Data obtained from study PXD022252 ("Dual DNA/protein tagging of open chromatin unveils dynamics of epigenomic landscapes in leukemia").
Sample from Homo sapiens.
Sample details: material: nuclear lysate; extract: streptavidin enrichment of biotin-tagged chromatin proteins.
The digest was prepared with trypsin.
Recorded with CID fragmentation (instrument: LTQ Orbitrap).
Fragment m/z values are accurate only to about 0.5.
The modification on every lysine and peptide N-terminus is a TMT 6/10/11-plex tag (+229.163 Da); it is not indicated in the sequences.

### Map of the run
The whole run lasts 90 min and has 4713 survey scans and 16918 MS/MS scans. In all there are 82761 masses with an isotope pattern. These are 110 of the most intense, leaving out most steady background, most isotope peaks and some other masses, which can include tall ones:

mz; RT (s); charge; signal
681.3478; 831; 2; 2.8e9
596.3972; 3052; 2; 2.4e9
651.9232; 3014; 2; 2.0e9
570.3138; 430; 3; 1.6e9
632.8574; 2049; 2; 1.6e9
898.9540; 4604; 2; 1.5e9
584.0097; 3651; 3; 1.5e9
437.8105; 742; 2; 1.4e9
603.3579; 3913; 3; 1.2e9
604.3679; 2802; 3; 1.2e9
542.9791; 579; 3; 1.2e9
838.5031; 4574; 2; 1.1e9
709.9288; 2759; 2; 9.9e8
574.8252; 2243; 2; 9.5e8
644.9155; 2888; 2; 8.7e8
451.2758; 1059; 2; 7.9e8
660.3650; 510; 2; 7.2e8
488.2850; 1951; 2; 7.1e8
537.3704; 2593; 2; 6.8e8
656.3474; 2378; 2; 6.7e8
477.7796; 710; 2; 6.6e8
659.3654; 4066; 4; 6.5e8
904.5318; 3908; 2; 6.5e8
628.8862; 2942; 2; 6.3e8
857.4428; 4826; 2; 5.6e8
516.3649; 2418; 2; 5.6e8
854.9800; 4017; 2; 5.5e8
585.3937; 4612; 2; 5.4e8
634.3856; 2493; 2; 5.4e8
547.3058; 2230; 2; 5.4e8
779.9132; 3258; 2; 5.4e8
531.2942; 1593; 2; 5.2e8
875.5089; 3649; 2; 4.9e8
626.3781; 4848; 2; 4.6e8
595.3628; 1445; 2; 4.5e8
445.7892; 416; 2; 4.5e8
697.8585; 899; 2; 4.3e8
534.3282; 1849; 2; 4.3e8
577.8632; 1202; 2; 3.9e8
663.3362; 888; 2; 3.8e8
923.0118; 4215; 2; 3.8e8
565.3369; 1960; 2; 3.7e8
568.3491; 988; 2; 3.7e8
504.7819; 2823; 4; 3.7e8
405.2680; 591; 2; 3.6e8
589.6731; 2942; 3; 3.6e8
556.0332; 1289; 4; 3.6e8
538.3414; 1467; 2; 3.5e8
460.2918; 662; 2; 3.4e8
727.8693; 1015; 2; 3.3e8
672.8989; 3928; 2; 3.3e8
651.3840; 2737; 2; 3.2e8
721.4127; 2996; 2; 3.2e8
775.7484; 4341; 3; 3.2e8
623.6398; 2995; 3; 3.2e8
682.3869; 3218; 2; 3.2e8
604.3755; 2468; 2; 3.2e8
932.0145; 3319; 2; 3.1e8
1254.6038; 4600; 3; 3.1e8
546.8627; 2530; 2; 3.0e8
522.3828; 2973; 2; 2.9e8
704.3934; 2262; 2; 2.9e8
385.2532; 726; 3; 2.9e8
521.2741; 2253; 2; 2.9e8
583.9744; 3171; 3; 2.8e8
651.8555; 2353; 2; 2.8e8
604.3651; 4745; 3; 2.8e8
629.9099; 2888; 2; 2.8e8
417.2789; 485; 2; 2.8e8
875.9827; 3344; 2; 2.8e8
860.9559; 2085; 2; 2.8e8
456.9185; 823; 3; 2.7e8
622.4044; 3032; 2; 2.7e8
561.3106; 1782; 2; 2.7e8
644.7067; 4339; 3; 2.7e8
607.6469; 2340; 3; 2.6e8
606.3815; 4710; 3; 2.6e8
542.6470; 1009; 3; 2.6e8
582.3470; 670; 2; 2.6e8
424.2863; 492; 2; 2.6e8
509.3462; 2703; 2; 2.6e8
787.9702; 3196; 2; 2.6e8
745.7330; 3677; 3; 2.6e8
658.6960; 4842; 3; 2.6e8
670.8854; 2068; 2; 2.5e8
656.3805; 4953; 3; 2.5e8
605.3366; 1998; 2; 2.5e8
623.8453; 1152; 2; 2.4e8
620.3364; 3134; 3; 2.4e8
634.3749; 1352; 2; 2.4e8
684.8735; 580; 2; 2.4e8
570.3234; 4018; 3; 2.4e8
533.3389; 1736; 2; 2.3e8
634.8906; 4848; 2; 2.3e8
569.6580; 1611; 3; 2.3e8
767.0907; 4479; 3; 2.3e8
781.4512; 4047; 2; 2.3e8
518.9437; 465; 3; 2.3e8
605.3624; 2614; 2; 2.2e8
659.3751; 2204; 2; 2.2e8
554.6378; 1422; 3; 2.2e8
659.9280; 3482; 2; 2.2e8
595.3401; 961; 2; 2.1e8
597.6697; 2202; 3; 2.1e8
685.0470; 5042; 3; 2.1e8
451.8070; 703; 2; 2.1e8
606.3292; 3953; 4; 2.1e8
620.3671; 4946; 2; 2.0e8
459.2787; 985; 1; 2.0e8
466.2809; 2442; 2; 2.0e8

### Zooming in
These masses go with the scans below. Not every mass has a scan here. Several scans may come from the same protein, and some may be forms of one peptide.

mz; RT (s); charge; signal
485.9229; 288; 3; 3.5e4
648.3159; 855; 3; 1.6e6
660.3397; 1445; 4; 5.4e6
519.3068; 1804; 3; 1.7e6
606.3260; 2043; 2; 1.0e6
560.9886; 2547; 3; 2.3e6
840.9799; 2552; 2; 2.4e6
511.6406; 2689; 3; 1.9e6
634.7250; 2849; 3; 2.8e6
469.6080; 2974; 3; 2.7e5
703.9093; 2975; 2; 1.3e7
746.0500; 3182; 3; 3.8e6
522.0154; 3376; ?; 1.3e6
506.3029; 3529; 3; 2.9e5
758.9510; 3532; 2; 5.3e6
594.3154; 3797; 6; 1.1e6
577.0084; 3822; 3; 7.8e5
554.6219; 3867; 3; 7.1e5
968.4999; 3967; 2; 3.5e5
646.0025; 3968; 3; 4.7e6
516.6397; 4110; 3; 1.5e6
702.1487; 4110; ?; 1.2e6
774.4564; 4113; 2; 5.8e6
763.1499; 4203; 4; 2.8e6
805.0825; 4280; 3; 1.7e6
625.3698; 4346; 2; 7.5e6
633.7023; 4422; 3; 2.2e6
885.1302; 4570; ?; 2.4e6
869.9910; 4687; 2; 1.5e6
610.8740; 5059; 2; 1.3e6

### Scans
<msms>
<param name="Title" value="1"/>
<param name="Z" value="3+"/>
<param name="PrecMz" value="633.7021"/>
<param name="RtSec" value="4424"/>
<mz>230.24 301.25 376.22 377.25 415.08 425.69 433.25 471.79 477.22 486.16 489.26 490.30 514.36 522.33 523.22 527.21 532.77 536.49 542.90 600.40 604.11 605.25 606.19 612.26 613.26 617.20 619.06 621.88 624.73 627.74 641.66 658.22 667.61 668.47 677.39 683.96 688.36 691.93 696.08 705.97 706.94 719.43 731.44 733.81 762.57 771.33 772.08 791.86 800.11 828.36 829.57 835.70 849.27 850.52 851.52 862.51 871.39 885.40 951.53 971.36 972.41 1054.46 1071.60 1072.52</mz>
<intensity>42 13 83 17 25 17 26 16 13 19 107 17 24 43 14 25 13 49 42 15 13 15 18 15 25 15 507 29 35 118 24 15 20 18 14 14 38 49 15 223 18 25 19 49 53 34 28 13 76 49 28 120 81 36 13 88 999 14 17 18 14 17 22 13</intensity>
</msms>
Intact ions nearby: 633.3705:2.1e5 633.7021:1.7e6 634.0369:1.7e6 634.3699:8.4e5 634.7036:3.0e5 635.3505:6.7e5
Matches:
1. ANTTAFLTPLEIK with a sodium ion in place of a proton (+21.982 Da); the site is not settled, 90%
Protein: CD2-associated protein (CD2AP, Q9Y5K6)
Peak annotations:
705.97	b11++
627.74	p-H2O+++
489.26	y2
376.22	y1
800.11	y12++
762.57	b12++
688.36	b5
415.08	b2
377.25	y1 isotope
490.30	y2 isotope

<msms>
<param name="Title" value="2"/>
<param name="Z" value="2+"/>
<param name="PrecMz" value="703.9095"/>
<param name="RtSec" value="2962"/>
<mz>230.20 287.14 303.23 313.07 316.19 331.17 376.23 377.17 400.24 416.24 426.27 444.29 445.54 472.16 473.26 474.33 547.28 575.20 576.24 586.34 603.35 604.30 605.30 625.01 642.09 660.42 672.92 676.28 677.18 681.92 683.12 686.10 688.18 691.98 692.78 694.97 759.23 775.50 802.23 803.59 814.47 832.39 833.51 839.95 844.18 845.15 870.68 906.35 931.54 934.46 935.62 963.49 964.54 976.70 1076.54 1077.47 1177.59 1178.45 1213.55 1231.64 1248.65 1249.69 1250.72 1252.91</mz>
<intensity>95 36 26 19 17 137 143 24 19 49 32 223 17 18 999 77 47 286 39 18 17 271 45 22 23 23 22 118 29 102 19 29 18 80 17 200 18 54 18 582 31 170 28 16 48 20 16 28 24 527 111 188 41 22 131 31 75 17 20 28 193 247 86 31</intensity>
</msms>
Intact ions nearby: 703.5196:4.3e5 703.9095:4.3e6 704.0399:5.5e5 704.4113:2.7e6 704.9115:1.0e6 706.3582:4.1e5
Matches:
1. TLMEVMPK, 99%
Protein: Cytoplasmic FMR1-interacting protein 1 (CYFIP1, Q7L576)
Peak annotations:
473.26	y2
803.59	b5
934.46	b6
575.20	b3
604.30	y3
444.29	b2
694.97	p-H2O++
963.49	y6
832.39	y5
376.23	y1
331.17	b1
1076.54	y7
676.28	a4
935.62	b6 isotope
474.33	y2 isotope
775.50	a5
416.24	a2
547.28	a3
605.30	y3 isotope
964.54	y6 isotope
576.24	b3 isotope
426.27	b2-H2O
814.47	y5-H2O
1077.47	y7 isotope
833.51	y5 isotope
303.23	a1
377.17	y1 isotope
586.34	y3-H2O

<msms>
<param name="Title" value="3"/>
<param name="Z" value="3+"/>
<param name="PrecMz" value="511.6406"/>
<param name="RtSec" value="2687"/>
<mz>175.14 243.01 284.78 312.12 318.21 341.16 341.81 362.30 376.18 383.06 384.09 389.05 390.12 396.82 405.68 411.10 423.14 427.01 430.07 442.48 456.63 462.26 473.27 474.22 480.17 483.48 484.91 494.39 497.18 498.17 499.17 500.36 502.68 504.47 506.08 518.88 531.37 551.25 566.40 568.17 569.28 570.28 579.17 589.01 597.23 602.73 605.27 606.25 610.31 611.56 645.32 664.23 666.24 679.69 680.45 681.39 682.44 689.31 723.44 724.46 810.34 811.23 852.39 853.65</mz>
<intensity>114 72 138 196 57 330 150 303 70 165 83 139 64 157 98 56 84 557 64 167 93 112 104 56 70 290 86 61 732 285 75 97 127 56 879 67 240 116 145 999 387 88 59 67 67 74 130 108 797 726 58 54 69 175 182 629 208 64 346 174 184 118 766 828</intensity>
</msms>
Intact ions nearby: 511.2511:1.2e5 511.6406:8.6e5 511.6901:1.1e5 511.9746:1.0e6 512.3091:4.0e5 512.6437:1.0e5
Matches:
1. IVPALEIANAHR, 99%
Protein: 60 kDa heat shock protein, mitochondrial (HSPD1, P10809)
Peak annotations:
568.17	y5
610.31	b4
852.39	b6
497.18	y4
611.56	b10++
681.39	y6
427.01	b6++
569.28	y5 isotope
723.44	b5
341.16	y6++
362.30	b5++
483.48	b7++
498.17	y4 isotope
682.44	y6 isotope
312.12	y2
810.34	y7
679.69	b11++
724.46	b5 isotope
383.06	y3
284.78	y5++
811.23	y7 isotope
175.14	y1
462.26	y8++
405.68	y7++
480.17	y4-NH3
518.88	b8++

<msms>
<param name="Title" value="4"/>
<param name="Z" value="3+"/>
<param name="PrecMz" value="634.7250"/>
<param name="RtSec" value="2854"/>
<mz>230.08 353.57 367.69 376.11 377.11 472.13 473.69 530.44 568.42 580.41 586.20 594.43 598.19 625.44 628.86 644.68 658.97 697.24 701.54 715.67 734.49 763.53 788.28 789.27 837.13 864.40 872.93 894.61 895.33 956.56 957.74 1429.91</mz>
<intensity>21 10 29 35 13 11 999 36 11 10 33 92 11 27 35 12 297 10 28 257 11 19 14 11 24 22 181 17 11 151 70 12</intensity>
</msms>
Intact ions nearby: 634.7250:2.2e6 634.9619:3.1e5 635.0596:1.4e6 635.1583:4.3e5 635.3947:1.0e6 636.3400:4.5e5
Matches:
1. FKPDIQEIPK, 99%
Protein: Wings apart-like protein homolog (WAPL, Q7Z5K2)
Peak annotations:
473.69	b4++
658.97	b7++
715.67	b8++ or y4
956.56	y6
594.43	b6++
957.74	y6 isotope
530.44	b5++
376.11	y1
628.86	p-H2O+++
586.20	y3
367.69	b2++
1429.91	b8
734.49	b2

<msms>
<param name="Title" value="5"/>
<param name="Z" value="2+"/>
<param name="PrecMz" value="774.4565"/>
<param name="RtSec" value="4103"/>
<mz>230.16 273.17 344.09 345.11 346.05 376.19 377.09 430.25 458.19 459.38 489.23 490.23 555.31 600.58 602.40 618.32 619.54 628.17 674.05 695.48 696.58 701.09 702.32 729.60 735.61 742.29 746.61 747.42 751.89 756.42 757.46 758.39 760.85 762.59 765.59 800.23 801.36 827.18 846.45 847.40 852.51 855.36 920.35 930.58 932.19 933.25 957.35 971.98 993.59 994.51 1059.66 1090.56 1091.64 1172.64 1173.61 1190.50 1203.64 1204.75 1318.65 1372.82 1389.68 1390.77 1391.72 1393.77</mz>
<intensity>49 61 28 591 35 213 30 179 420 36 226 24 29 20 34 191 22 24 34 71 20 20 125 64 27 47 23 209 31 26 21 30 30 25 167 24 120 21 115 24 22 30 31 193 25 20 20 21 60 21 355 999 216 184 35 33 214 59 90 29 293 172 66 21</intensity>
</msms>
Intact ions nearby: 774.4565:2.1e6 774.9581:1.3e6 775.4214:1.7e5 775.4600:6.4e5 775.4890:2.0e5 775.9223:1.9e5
Matches:
1. DLPFVEEIK, 99%
Protein: Shugoshin 2 (SGO2, Q562F6)
Peak annotations:
1090.56	y7
345.11	b1
458.19	b2
1059.66	b7
489.23	y2
1091.64	y7 isotope
1203.64	y8
376.19	y1
747.42	y4
930.58	b6
618.32	y3
1172.64	b8
430.25	a2
765.59	p-H2O++
702.32	b4
801.36	b5
846.45	y5
993.59	y6
1204.75	y8 isotope
459.38	b2 isotope
1173.61	b8 isotope
602.40	y8++
377.09	y1 isotope
555.31	b3
490.23	y2 isotope
847.40	y5 isotope
994.51	y6 isotope

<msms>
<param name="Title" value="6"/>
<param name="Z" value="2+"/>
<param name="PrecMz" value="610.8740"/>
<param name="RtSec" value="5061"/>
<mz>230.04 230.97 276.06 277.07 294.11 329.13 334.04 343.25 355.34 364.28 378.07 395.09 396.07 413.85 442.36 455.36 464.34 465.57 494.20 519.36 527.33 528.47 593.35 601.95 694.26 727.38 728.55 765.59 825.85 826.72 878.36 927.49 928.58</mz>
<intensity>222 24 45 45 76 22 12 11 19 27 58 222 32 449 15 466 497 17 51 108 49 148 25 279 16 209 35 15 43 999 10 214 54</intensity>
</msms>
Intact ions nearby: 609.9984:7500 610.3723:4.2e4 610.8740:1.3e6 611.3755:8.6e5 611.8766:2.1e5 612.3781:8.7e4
Matches:
1. ILASLVTQF, 99%
Protein: Symplekin (SYMPK, Q92797)
Peak annotations:
826.72	b6
601.95	p-H2O++
395.09	y3
927.49	b7
727.38	b5
294.11	y2
378.07	y3-NH3
928.58	b7 isotope
494.20	y4
527.33	b3
277.07	y2-NH3
276.06	y2-H2O
728.55	b5 isotope
396.07	y3 isotope
343.25	b1

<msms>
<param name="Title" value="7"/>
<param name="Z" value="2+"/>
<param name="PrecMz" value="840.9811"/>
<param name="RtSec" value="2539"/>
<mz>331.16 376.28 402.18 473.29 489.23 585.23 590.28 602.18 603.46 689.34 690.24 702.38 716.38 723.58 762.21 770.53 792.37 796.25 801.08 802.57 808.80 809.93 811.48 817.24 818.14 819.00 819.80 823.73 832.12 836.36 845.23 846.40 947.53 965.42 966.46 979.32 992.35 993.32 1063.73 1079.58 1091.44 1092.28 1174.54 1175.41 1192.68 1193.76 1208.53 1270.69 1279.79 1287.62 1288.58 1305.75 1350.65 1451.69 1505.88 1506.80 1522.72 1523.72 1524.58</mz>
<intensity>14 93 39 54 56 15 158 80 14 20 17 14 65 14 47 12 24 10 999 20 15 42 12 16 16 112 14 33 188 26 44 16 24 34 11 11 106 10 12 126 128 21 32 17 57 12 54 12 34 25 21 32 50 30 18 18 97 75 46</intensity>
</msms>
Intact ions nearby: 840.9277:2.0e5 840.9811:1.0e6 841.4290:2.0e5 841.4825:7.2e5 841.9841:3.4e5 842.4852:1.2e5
Matches:
1. TAAENEFVTLK, 99%
Protein: Keratin, type II cytoskeletal 6A (KRT6A, P02538) (or a close relative), a common contaminant
Peak annotations:
832.12	p-H2O++
590.28	y3
1091.44	b8
1079.58	y7
992.35	b7
376.28	y1
602.18	b4
716.38	b5
1192.68	b9
489.23	y2
1208.53	y8
473.29	b3
1350.65	y10
845.23	b6
402.18	b2
965.42	y6
1305.75	b10
1174.54	b9-H2O
836.36	y5
1287.62	b10-H2O
947.53	y6-H2O
1092.28	b8 isotope
689.34	y4
846.40	b6 isotope
331.16	b1
1193.76	b9 isotope
966.46	y6 isotope
993.32	b7 isotope

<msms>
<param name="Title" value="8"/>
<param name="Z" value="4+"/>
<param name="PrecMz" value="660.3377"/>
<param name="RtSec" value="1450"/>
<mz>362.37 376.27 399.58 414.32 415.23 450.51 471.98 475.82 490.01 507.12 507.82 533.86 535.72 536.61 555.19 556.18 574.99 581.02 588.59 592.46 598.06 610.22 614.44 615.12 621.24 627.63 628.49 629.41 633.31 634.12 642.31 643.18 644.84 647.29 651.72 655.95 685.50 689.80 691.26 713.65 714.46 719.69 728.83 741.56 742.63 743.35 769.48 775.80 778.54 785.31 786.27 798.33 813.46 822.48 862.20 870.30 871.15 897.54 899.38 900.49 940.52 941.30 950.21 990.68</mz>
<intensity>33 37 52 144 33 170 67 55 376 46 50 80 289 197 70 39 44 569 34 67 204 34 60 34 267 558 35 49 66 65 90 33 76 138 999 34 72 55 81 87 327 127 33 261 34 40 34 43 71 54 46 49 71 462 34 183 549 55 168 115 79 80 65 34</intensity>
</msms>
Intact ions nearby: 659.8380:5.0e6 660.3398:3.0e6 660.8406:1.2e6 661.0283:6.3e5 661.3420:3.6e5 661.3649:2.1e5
Matches:
1. EPVSVGTPSEGEGLGADGQEHK, 99%
Protein: SURP and G-patch domain-containing protein 2 (SUGP2, Q8IX01)
Peak annotations:
581.02	y15+++
535.72	y8++
741.56	b5
870.30	y15++
899.38	b7
414.32	y5++
900.49	b7 isotope
642.31	y3 or b4
713.65	y12++
555.19	b3
798.33	b6
376.27	y1
742.63	b5 isotope

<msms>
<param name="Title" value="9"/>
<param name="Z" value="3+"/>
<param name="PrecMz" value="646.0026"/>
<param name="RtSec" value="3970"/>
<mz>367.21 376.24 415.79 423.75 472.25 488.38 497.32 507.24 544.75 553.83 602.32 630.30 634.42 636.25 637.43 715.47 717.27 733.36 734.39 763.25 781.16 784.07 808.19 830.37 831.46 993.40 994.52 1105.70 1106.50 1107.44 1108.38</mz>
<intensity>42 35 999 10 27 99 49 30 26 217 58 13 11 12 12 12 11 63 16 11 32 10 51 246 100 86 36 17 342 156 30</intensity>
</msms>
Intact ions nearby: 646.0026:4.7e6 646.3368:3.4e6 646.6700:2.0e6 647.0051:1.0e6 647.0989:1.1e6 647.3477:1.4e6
Matches:
1. ESWMTELPPEMK, 99%
Protein: GPALPP motifs-containing protein 1 (GPALPP1, Q8IXQ4)
Peak annotations:
415.79	y5++
1106.50	b7
830.37	y5
553.83	b7++
1107.44	b7 isotope
831.46	y5 isotope
488.38	b6-H2O++
993.40	b6
733.36	y4
602.32	b8++
497.32	b6++
367.21	y4++
994.52	b6 isotope
376.24	y1
507.24	y2
472.25	y6++
544.75	b7-H2O++
734.39	y4 isotope

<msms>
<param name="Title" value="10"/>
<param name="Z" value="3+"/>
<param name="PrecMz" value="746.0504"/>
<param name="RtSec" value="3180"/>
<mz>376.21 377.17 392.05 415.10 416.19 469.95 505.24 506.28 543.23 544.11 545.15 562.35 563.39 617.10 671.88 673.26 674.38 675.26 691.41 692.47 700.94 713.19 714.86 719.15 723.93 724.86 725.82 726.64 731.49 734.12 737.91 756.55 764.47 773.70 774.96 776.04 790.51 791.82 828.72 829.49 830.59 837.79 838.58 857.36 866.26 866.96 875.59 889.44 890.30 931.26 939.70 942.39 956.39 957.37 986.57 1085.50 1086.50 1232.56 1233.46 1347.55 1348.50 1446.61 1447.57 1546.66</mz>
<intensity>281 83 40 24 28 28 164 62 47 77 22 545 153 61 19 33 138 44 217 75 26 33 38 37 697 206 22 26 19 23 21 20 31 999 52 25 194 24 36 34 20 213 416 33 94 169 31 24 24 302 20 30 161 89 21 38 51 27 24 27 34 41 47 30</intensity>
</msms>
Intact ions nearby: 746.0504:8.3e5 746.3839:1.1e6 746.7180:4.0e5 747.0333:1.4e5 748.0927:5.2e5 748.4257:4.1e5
Matches:
1. SVGD(-h2o)GETVEFDVVEGEK, 25%
2. SVGDGET(-h2o)VEFDVVEGEK, 20%
3. SVGDGE(-h2o)TVEFDVVEGEK, 20%
4. SVGDGETVE(-h2o)FDVVEGEK, 15%
Protein: Y-box-binding protein 3 (YBX3, P16989) (or a close relative), if the peptide is right
Peak annotations for the leading candidate:
773.70	b13++
723.93	b12++
562.35	y3
931.26	b16++
376.21	y1
691.41	y4
837.79	b14++
790.51	y5
505.24	y2
956.39	b8
563.39	y3 isotope
674.38	b11++ or y4-NH3
866.26	b15++
957.37	b8 isotope
377.17	y1 isotope
692.47	y4 isotope
506.28	y2 isotope
543.23	b9++
1446.61	b12
714.86	b12-H2O++
1085.50	b9
857.36	b7
673.26	y4-H2O
764.47	b13-H2O++
416.19	b2
1232.56	b10
1347.55	b11
1233.46	b10 isotope
889.44	y6
986.57	y7-H2O

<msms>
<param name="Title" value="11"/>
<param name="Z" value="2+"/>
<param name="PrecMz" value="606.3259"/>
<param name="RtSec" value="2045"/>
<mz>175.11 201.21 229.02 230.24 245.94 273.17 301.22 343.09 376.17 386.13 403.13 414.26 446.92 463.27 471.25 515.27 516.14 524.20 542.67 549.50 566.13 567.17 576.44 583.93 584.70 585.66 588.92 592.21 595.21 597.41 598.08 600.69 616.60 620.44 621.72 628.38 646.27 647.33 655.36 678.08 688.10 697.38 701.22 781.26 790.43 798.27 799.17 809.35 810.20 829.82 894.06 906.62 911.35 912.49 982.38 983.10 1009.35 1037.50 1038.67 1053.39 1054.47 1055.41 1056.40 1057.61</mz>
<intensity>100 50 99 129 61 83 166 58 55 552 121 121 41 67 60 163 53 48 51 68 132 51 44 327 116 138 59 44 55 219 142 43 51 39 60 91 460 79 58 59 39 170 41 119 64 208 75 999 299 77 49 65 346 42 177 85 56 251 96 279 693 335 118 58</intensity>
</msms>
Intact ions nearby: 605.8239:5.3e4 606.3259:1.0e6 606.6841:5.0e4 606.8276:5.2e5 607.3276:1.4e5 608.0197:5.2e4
Matches:
1. ALTMYPMR, 99%
Protein: Eukaryotic translation initiation factor 3 subunit L (EIF3L, Q9Y262)
Peak annotations:
809.35	b5
386.13	a2
646.27	b4
911.35	y7
810.20	b5 isotope
1037.50	b7
597.41	p-H2O++
798.27	y6
697.38	y5
301.22	b1
515.27	b3
566.13	y4
414.26	b2
403.13	y3
781.26	y6-NH3
175.11	y1
1038.67	b7 isotope
628.38	b4-H2O
273.17	a1
647.33	b4 isotope
799.17	y6 isotope
516.14	b3 isotope
567.17	y4 isotope
912.49	y7 isotope

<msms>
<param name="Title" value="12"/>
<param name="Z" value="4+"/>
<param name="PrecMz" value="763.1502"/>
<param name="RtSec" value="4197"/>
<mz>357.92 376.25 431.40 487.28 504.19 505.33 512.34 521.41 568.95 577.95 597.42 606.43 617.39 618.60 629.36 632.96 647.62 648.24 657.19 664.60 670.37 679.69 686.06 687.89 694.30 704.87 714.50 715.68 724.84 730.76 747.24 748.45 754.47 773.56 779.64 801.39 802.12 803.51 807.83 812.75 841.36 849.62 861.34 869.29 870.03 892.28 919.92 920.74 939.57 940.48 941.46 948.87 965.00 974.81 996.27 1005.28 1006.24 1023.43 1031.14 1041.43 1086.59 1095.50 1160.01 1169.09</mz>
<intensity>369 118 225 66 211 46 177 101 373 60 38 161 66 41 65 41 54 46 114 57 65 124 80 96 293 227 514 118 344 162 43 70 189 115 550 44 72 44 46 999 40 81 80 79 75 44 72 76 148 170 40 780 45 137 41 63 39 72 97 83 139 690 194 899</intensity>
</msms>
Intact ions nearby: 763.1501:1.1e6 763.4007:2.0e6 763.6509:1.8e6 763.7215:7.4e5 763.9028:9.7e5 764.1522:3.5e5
Matches:
1. NTPSPDVTLGTNPGTEDIQFPIQK and a sodium ion in place of a proton (+21.982 Da), position not fixed by the fragments, 90%
Protein: SURP and G-patch domain-containing protein 2 (SUGP2, Q8IX01)
Peak annotations:
812.75	y12++
948.87	y15++
1095.50	b19++
714.50	y4
357.92	y4++
704.87	b12-H2O++
431.40	y5++
504.19	y2
940.48	b7
606.43	b10++
939.57	y15-H2O++
974.81	b17++
715.68	y4 isotope
376.25	y1
521.41	b8++
1031.14	b18++
1041.43	b8
861.34	y5
919.92	y14++
1023.43	b8-H2O
487.28	y2-NH3
617.39	y3
629.36	b4
1005.28	y16++
505.33	y2 isotope
941.46	b7 isotope
841.36	b6

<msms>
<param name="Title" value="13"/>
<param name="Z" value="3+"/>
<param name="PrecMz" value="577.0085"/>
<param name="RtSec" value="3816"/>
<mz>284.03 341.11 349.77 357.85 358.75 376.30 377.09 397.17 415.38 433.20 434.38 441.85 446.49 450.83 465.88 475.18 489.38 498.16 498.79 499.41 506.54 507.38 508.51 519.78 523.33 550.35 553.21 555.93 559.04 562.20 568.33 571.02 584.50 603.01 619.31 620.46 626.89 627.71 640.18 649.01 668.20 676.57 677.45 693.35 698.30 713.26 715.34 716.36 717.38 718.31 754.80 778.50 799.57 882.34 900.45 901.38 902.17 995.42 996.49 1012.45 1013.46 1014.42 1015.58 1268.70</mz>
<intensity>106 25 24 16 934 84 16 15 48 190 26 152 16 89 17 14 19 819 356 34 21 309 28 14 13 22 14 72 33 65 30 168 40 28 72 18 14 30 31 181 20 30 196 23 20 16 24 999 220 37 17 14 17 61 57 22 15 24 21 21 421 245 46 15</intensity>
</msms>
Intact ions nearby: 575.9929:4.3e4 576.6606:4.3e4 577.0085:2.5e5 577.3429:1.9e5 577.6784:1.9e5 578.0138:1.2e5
Matches:
1. VELEVTLPGEGK, 99%
Protein: Protein argonaute-2 (AGO2, Q9UKV8)
Peak annotations:
716.36	y5
358.75	y5++
498.16	b7-H2O++
1013.46	b7
507.38	b7++
1014.42	b7 isotope
717.38	y5 isotope
677.45	b11++
433.20	y2
649.01	b10++
441.85	b6-H2O++
450.83	b6++
376.30	y1
619.31	y4
555.93	b8++
562.20	y3
882.34	b6-H2O
900.45	b6
584.50	b9++
434.38	y2 isotope
901.38	b6 isotope
620.46	y4 isotope

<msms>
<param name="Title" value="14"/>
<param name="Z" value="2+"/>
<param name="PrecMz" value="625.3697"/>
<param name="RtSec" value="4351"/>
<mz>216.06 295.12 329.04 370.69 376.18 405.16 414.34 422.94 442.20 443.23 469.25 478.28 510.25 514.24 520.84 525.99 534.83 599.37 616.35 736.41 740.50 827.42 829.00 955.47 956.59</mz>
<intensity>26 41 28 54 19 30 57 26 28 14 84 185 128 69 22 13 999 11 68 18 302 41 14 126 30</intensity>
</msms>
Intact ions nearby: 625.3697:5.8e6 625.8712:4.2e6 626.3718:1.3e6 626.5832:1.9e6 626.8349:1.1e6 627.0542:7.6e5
Matches:
1. NVALLSQLY, 99%
Protein: ELAV-like protein 1 (ELAVL1, Q15717)
Peak annotations:
740.50	b5
510.25	y4
955.47	b7
514.24	b3
616.35	p-H2O++
295.12	y2
827.42	b6
405.16	y3-H2O
956.59	b7 isotope
736.41	y6

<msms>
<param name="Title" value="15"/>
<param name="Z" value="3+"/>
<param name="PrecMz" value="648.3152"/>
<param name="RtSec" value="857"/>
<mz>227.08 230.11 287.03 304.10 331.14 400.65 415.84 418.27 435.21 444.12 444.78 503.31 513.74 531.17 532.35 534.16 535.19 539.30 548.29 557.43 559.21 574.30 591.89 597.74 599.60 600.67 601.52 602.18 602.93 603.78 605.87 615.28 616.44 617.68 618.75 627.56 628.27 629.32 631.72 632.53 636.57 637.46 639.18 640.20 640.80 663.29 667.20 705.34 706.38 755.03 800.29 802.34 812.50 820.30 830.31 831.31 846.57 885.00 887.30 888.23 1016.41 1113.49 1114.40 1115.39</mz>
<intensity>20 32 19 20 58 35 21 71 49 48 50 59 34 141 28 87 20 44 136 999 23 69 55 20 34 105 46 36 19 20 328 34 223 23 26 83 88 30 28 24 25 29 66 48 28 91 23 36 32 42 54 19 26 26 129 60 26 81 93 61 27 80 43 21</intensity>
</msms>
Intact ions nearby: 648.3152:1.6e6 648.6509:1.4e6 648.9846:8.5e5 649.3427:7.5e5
Matches:
1. TSIDPSPESHEVMER, 99%
Protein: Shugoshin 2 (SGO2, Q562F6)
Peak annotations:
557.43	y9++
531.17	b3
548.29	y9-H2O++
830.31	b6
600.67	y10++
887.30	y7
663.29	y5
628.27	b4-H2O
534.16	y4
885.00	b14++
1113.49	y9
418.27	b2
888.23	y7 isotope
831.31	b6 isotope
331.14	b1
800.29	y6
444.12	y7++
1114.40	y9 isotope
705.34	b11++
629.32	b4-H2O isotope
532.35	b3 isotope
1016.41	y8
820.30	b13++
535.19	y4 isotope
304.10	y2

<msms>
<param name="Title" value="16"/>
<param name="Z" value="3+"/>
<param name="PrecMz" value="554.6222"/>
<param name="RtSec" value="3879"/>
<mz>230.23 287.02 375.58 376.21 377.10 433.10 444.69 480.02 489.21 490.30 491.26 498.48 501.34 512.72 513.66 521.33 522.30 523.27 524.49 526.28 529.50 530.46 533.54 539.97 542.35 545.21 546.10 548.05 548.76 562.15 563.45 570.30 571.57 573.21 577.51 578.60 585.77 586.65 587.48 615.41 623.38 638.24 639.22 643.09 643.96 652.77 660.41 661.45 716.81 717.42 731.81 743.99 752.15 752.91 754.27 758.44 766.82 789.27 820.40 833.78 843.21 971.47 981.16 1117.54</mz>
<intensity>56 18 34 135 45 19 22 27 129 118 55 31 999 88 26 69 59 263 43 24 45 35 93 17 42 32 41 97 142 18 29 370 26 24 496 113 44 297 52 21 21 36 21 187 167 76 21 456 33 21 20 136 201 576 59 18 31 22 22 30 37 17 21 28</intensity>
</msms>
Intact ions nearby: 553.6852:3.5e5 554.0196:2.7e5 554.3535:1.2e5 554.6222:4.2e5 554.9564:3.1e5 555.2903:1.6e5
Matches:
1. GMQDLVEDFK with a sodium ion in place of a proton (+21.982 Da); the site is not settled, 90%
Protein: Keratin, type II cytoskeletal 6A (KRT6A, P02538) (or a close relative), a common contaminant
Peak annotations:
501.34	y6++
661.45	b4
570.30	b8++
523.27	y2
548.76	p-H2O+++
376.21	y1
377.10	y1 isotope
546.10	b3
444.69	y5++
789.27	y4
660.41	y3

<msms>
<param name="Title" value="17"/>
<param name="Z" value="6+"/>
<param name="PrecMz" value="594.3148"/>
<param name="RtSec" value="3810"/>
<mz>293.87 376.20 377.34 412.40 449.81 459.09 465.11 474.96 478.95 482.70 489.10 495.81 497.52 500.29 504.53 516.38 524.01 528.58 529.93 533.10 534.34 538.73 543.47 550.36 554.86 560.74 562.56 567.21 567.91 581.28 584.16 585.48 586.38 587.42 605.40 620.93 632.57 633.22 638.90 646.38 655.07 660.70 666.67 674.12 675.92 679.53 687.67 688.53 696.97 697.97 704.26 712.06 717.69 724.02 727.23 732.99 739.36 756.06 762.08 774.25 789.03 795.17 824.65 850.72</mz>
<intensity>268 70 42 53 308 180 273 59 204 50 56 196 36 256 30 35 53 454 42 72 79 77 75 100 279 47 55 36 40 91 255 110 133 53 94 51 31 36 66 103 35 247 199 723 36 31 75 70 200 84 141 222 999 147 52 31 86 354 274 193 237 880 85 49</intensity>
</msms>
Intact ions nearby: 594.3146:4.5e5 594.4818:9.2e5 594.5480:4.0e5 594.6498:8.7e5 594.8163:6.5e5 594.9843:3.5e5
Matches:
1. AHLDHIPDYTPPLLTTISPEQESDERK, 95%
Protein: CLK4-associating serine/arginine rich protein (CLASRP, Q8N2M8)
Peak annotations:
674.12	y9++
696.97	b10++
459.09	b6++
724.02	y17+++
646.38	b9++
739.36	b18+++
824.65	y12++
376.20	y1

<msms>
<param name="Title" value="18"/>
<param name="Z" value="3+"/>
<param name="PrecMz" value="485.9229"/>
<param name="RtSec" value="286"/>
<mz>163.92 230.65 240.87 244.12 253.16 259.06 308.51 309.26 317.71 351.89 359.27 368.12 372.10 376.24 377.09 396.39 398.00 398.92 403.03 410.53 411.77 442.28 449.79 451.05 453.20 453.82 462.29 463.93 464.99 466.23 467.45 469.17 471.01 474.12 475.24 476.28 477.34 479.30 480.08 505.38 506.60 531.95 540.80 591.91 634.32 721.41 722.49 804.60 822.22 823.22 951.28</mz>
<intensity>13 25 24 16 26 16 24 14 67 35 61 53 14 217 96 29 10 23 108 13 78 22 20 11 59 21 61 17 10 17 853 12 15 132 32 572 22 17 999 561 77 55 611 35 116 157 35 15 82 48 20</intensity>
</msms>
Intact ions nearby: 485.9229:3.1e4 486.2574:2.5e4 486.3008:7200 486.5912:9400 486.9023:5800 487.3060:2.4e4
Matches:
1. TSSSETEEK, 99%
Protein: CD2-associated protein (CD2AP, Q9Y5K6)
Peak annotations:
480.08	p-H2O+++
467.45	b7-H2O++ or y6-H2O++
540.80	b8++
476.28	y6++ or b7++
505.38	y2
376.24	y1
721.41	b5
634.32	y3
822.22	b6
411.77	b6++
317.71	y3++
531.95	b8-H2O++
368.12	y4++
823.22	b6 isotope
722.49	b5 isotope

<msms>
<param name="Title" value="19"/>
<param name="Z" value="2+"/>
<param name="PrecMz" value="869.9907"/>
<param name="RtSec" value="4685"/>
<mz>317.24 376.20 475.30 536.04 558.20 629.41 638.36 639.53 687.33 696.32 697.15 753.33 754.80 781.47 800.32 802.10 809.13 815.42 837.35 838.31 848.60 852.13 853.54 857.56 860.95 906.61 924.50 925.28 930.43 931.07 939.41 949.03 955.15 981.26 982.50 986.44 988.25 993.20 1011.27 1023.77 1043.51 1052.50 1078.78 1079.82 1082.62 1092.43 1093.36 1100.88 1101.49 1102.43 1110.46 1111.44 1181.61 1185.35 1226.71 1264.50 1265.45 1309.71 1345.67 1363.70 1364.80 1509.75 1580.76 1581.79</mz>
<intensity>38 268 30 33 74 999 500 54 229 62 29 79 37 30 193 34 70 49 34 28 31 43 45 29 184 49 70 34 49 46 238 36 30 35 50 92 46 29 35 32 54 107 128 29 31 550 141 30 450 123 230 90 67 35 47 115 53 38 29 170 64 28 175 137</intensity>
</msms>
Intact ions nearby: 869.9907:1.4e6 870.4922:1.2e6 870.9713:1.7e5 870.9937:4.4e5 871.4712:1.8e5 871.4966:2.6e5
Matches:
1. SLQEIWDYVK, 99%
Protein: LINE-1 retrotransposable element ORF1 protein (L1RE1, Q9UN81)
Peak annotations:
638.36	y3
1101.49	b7
376.20	y1
939.41	y5
687.33	b4
800.32	b5
860.95	p-H2O++
1363.70	b9
1102.43	b7 isotope
1264.50	b8
1052.50	y6
986.44	b6
753.33	y4
558.20	b3
1181.61	y7
1364.80	b9 isotope
639.53	y3 isotope
1265.45	b8 isotope
317.24	b1
1309.71	y8
475.30	y2
1345.67	b9-H2O

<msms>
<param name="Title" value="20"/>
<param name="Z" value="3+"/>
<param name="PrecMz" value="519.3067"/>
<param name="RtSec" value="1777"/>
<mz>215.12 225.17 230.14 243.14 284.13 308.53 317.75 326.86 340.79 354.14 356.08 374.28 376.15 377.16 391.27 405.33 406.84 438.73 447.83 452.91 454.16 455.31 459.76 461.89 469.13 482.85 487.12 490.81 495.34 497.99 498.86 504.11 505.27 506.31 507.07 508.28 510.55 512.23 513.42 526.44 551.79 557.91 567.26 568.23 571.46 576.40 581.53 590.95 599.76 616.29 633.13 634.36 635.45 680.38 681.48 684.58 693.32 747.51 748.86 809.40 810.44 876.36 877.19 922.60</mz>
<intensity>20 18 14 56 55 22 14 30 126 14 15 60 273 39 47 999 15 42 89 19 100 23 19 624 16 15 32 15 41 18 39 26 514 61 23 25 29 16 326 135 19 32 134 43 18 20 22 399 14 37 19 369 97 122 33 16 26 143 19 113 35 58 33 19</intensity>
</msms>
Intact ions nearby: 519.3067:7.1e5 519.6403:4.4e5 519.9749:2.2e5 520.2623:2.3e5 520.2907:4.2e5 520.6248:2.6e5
Matches:
1. SHILELEEK, 99%
Protein: E3 ubiquitin-protein ligase TRIM38 (TRIM38, O00635)
Peak annotations:
405.33	b5++
461.89	b6++
505.27	y2
590.95	b8++
634.36	y3
513.42	p-H2O+++
376.15	y1
747.51	y4
526.44	b7++
567.26	b3
340.79	b4++
680.38	b4
809.40	b5
454.16	b2
635.45	y3 isotope
506.31	y2 isotope
374.28	y4++
876.36	y5
284.13	b3++
568.23	b3 isotope
438.73	y5++
495.34	y6++
377.16	y1 isotope
616.29	y3-H2O
810.44	b5 isotope
877.19	y5 isotope
681.48	b4 isotope
455.31	b2 isotope

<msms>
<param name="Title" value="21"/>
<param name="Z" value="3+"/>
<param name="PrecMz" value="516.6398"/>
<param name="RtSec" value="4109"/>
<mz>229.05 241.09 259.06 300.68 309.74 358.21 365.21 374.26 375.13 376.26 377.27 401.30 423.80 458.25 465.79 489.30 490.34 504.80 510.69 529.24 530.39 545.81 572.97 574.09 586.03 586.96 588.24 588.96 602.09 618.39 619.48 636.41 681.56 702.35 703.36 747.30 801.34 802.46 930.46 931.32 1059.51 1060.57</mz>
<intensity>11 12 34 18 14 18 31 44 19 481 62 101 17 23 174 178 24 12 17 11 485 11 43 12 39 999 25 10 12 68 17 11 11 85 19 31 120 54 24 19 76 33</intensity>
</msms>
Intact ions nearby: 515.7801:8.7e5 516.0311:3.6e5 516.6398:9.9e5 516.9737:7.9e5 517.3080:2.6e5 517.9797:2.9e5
Same neutral mass as scan 5, at another charge and at about the same time. The peaks in common include that scan's b4, b5, b6, b7, y1, y2, y3 and y4.
Matches:
1. DLPFVEEIK, 99%
Protein: Shugoshin 2 (SGO2, Q562F6)
Peak annotations:
586.96	b8++
530.39	b7++
376.26	y1
489.30	y2
465.79	b6++
801.34	b5
401.30	b5++
702.35	b4
1059.51	b7
618.39	y3
377.27	y1 isotope
802.46	b5 isotope
374.26	y4++
1060.57	b7 isotope
365.21	y4-H2O++
747.30	y4
930.46	b6
490.34	y2 isotope
458.25	b2
703.36	b4 isotope
619.48	y3 isotope

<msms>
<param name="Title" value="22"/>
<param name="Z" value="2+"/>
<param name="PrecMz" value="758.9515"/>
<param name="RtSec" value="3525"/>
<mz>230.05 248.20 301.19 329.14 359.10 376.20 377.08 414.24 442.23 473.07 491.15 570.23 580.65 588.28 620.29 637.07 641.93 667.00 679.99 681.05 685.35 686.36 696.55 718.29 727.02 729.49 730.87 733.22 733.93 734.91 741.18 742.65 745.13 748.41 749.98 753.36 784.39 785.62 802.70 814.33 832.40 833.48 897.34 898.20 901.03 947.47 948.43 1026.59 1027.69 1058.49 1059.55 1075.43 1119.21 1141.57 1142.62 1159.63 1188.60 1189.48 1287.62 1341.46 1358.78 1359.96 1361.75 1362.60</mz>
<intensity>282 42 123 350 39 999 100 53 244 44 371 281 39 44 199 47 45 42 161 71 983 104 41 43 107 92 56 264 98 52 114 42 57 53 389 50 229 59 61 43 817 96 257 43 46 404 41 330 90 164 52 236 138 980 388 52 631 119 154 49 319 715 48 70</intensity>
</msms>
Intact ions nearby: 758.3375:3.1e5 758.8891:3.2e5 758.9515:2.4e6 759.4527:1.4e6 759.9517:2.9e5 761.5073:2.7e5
Matches:
1. VIQDVLEDK, 99%
Protein: Ras GTPase-activating-like protein IQGAP3 (IQGAP3, Q86VI3)
Peak annotations:
376.20	y1
685.35	b4
1141.57	b8
832.40	y5
1188.60	y8
947.47	y6
749.98	p-H2O++
1142.62	b8 isotope
491.15	y2
329.14	b1
1026.59	b7
570.23	b3
733.22	y4
897.34	b6
442.23	b2
1075.43	y7
784.39	b5
620.29	y3
1058.49	y7-NH3
301.19	a1
1189.48	y8 isotope
686.36	b4 isotope
377.08	y1 isotope
833.48	y5 isotope
1027.69	b7 isotope
414.24	a2
1059.55	y7-NH3 isotope
898.20	b6 isotope
814.33	y5-H2O
948.43	y6 isotope
359.10	y1-NH3

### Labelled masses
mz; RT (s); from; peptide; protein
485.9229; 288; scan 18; TSSSETEEK; CD2AP
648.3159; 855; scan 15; TSIDPSPESHEVMER; SGO2
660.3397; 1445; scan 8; EPVSVGTPSEGEGLGADGQEHK; SUGP2
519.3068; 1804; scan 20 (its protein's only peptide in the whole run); SHILELEEK; TRIM38 (rests on one peptide)
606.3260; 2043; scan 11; ALTMYPMR; EIF3L
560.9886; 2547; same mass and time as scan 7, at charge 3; TAAENEFVTLK; KRT6A (or a close relative), a contaminant
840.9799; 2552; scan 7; TAAENEFVTLK; KRT6A (or a close relative), a contaminant
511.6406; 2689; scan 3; IVPALEIANAHR; HSPD1
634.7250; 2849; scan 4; FKPDIQEIPK; WAPL
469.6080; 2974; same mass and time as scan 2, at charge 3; TLMEVMPK; CYFIP1
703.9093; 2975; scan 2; TLMEVMPK; CYFIP1
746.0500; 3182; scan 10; SVGD(-h2o)GETVEFDVVEGEK (only a guess); YBX3 (or a close relative), if the peptide is right
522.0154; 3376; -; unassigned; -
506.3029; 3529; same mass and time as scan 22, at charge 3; VIQDVLEDK; IQGAP3
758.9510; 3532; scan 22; VIQDVLEDK; IQGAP3
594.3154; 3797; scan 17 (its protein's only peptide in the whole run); AHLDHIPDYTPPLLTTISPEQESDERK; CLASRP (rests on one peptide)
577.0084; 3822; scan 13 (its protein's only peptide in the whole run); VELEVTLPGEGK; AGO2 (rests on one peptide)
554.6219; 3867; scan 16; GMQDLVEDFK with a sodium ion in place of a proton (+21.982 Da); the site is not settled; KRT6A (or a close relative), a contaminant
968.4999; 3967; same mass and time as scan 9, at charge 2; ESWMTELPPEMK; GPALPP1
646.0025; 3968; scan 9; ESWMTELPPEMK; GPALPP1
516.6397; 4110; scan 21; DLPFVEEIK; SGO2
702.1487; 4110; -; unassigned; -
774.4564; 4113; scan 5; DLPFVEEIK; SGO2
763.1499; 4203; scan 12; NTPSPDVTLGTNPGTEDIQFPIQK with a sodium ion in place of a proton (+21.982 Da); the site is not settled; SUGP2
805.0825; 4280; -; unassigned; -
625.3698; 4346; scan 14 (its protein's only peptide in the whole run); NVALLSQLY; ELAVL1 (rests on one peptide)
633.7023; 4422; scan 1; ANTTAFLTPLEIK and a sodium ion in place of a proton (+21.982 Da), position not fixed by the fragments; CD2AP
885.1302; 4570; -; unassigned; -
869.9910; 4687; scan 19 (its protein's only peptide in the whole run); SLQEIWDYVK; L1RE1 (rests on one peptide)
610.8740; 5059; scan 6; ILASLVTQF; SYMPK

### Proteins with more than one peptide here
- Scans 1 and 18: 2 peptides of CD2-associated protein (CD2AP, Q9Y5K6). These scans cover residues 231-239 and 558-570 of its 639 residues.
- Scans 5, 15 and 21: 2 peptides of Shugoshin 2 (SGO2, Q562F6). These scans cover residues 1055-1063 and 1084-1098 of its 1265 residues.
- Scans 7 and 16: 2 peptides of Keratin, type II cytoskeletal 6A (KRT6A, P02538), a common contaminant. These scans cover residues 241-250 and 261-271 of its 564 residues. 1 of the peptides could also come from a close relative.
- Scans 8 and 12: 2 peptides of SURP and G-patch domain-containing protein 2 (SUGP2, Q8IX01). These scans cover residues 274-297 and 1039-1060 of its 1082 residues.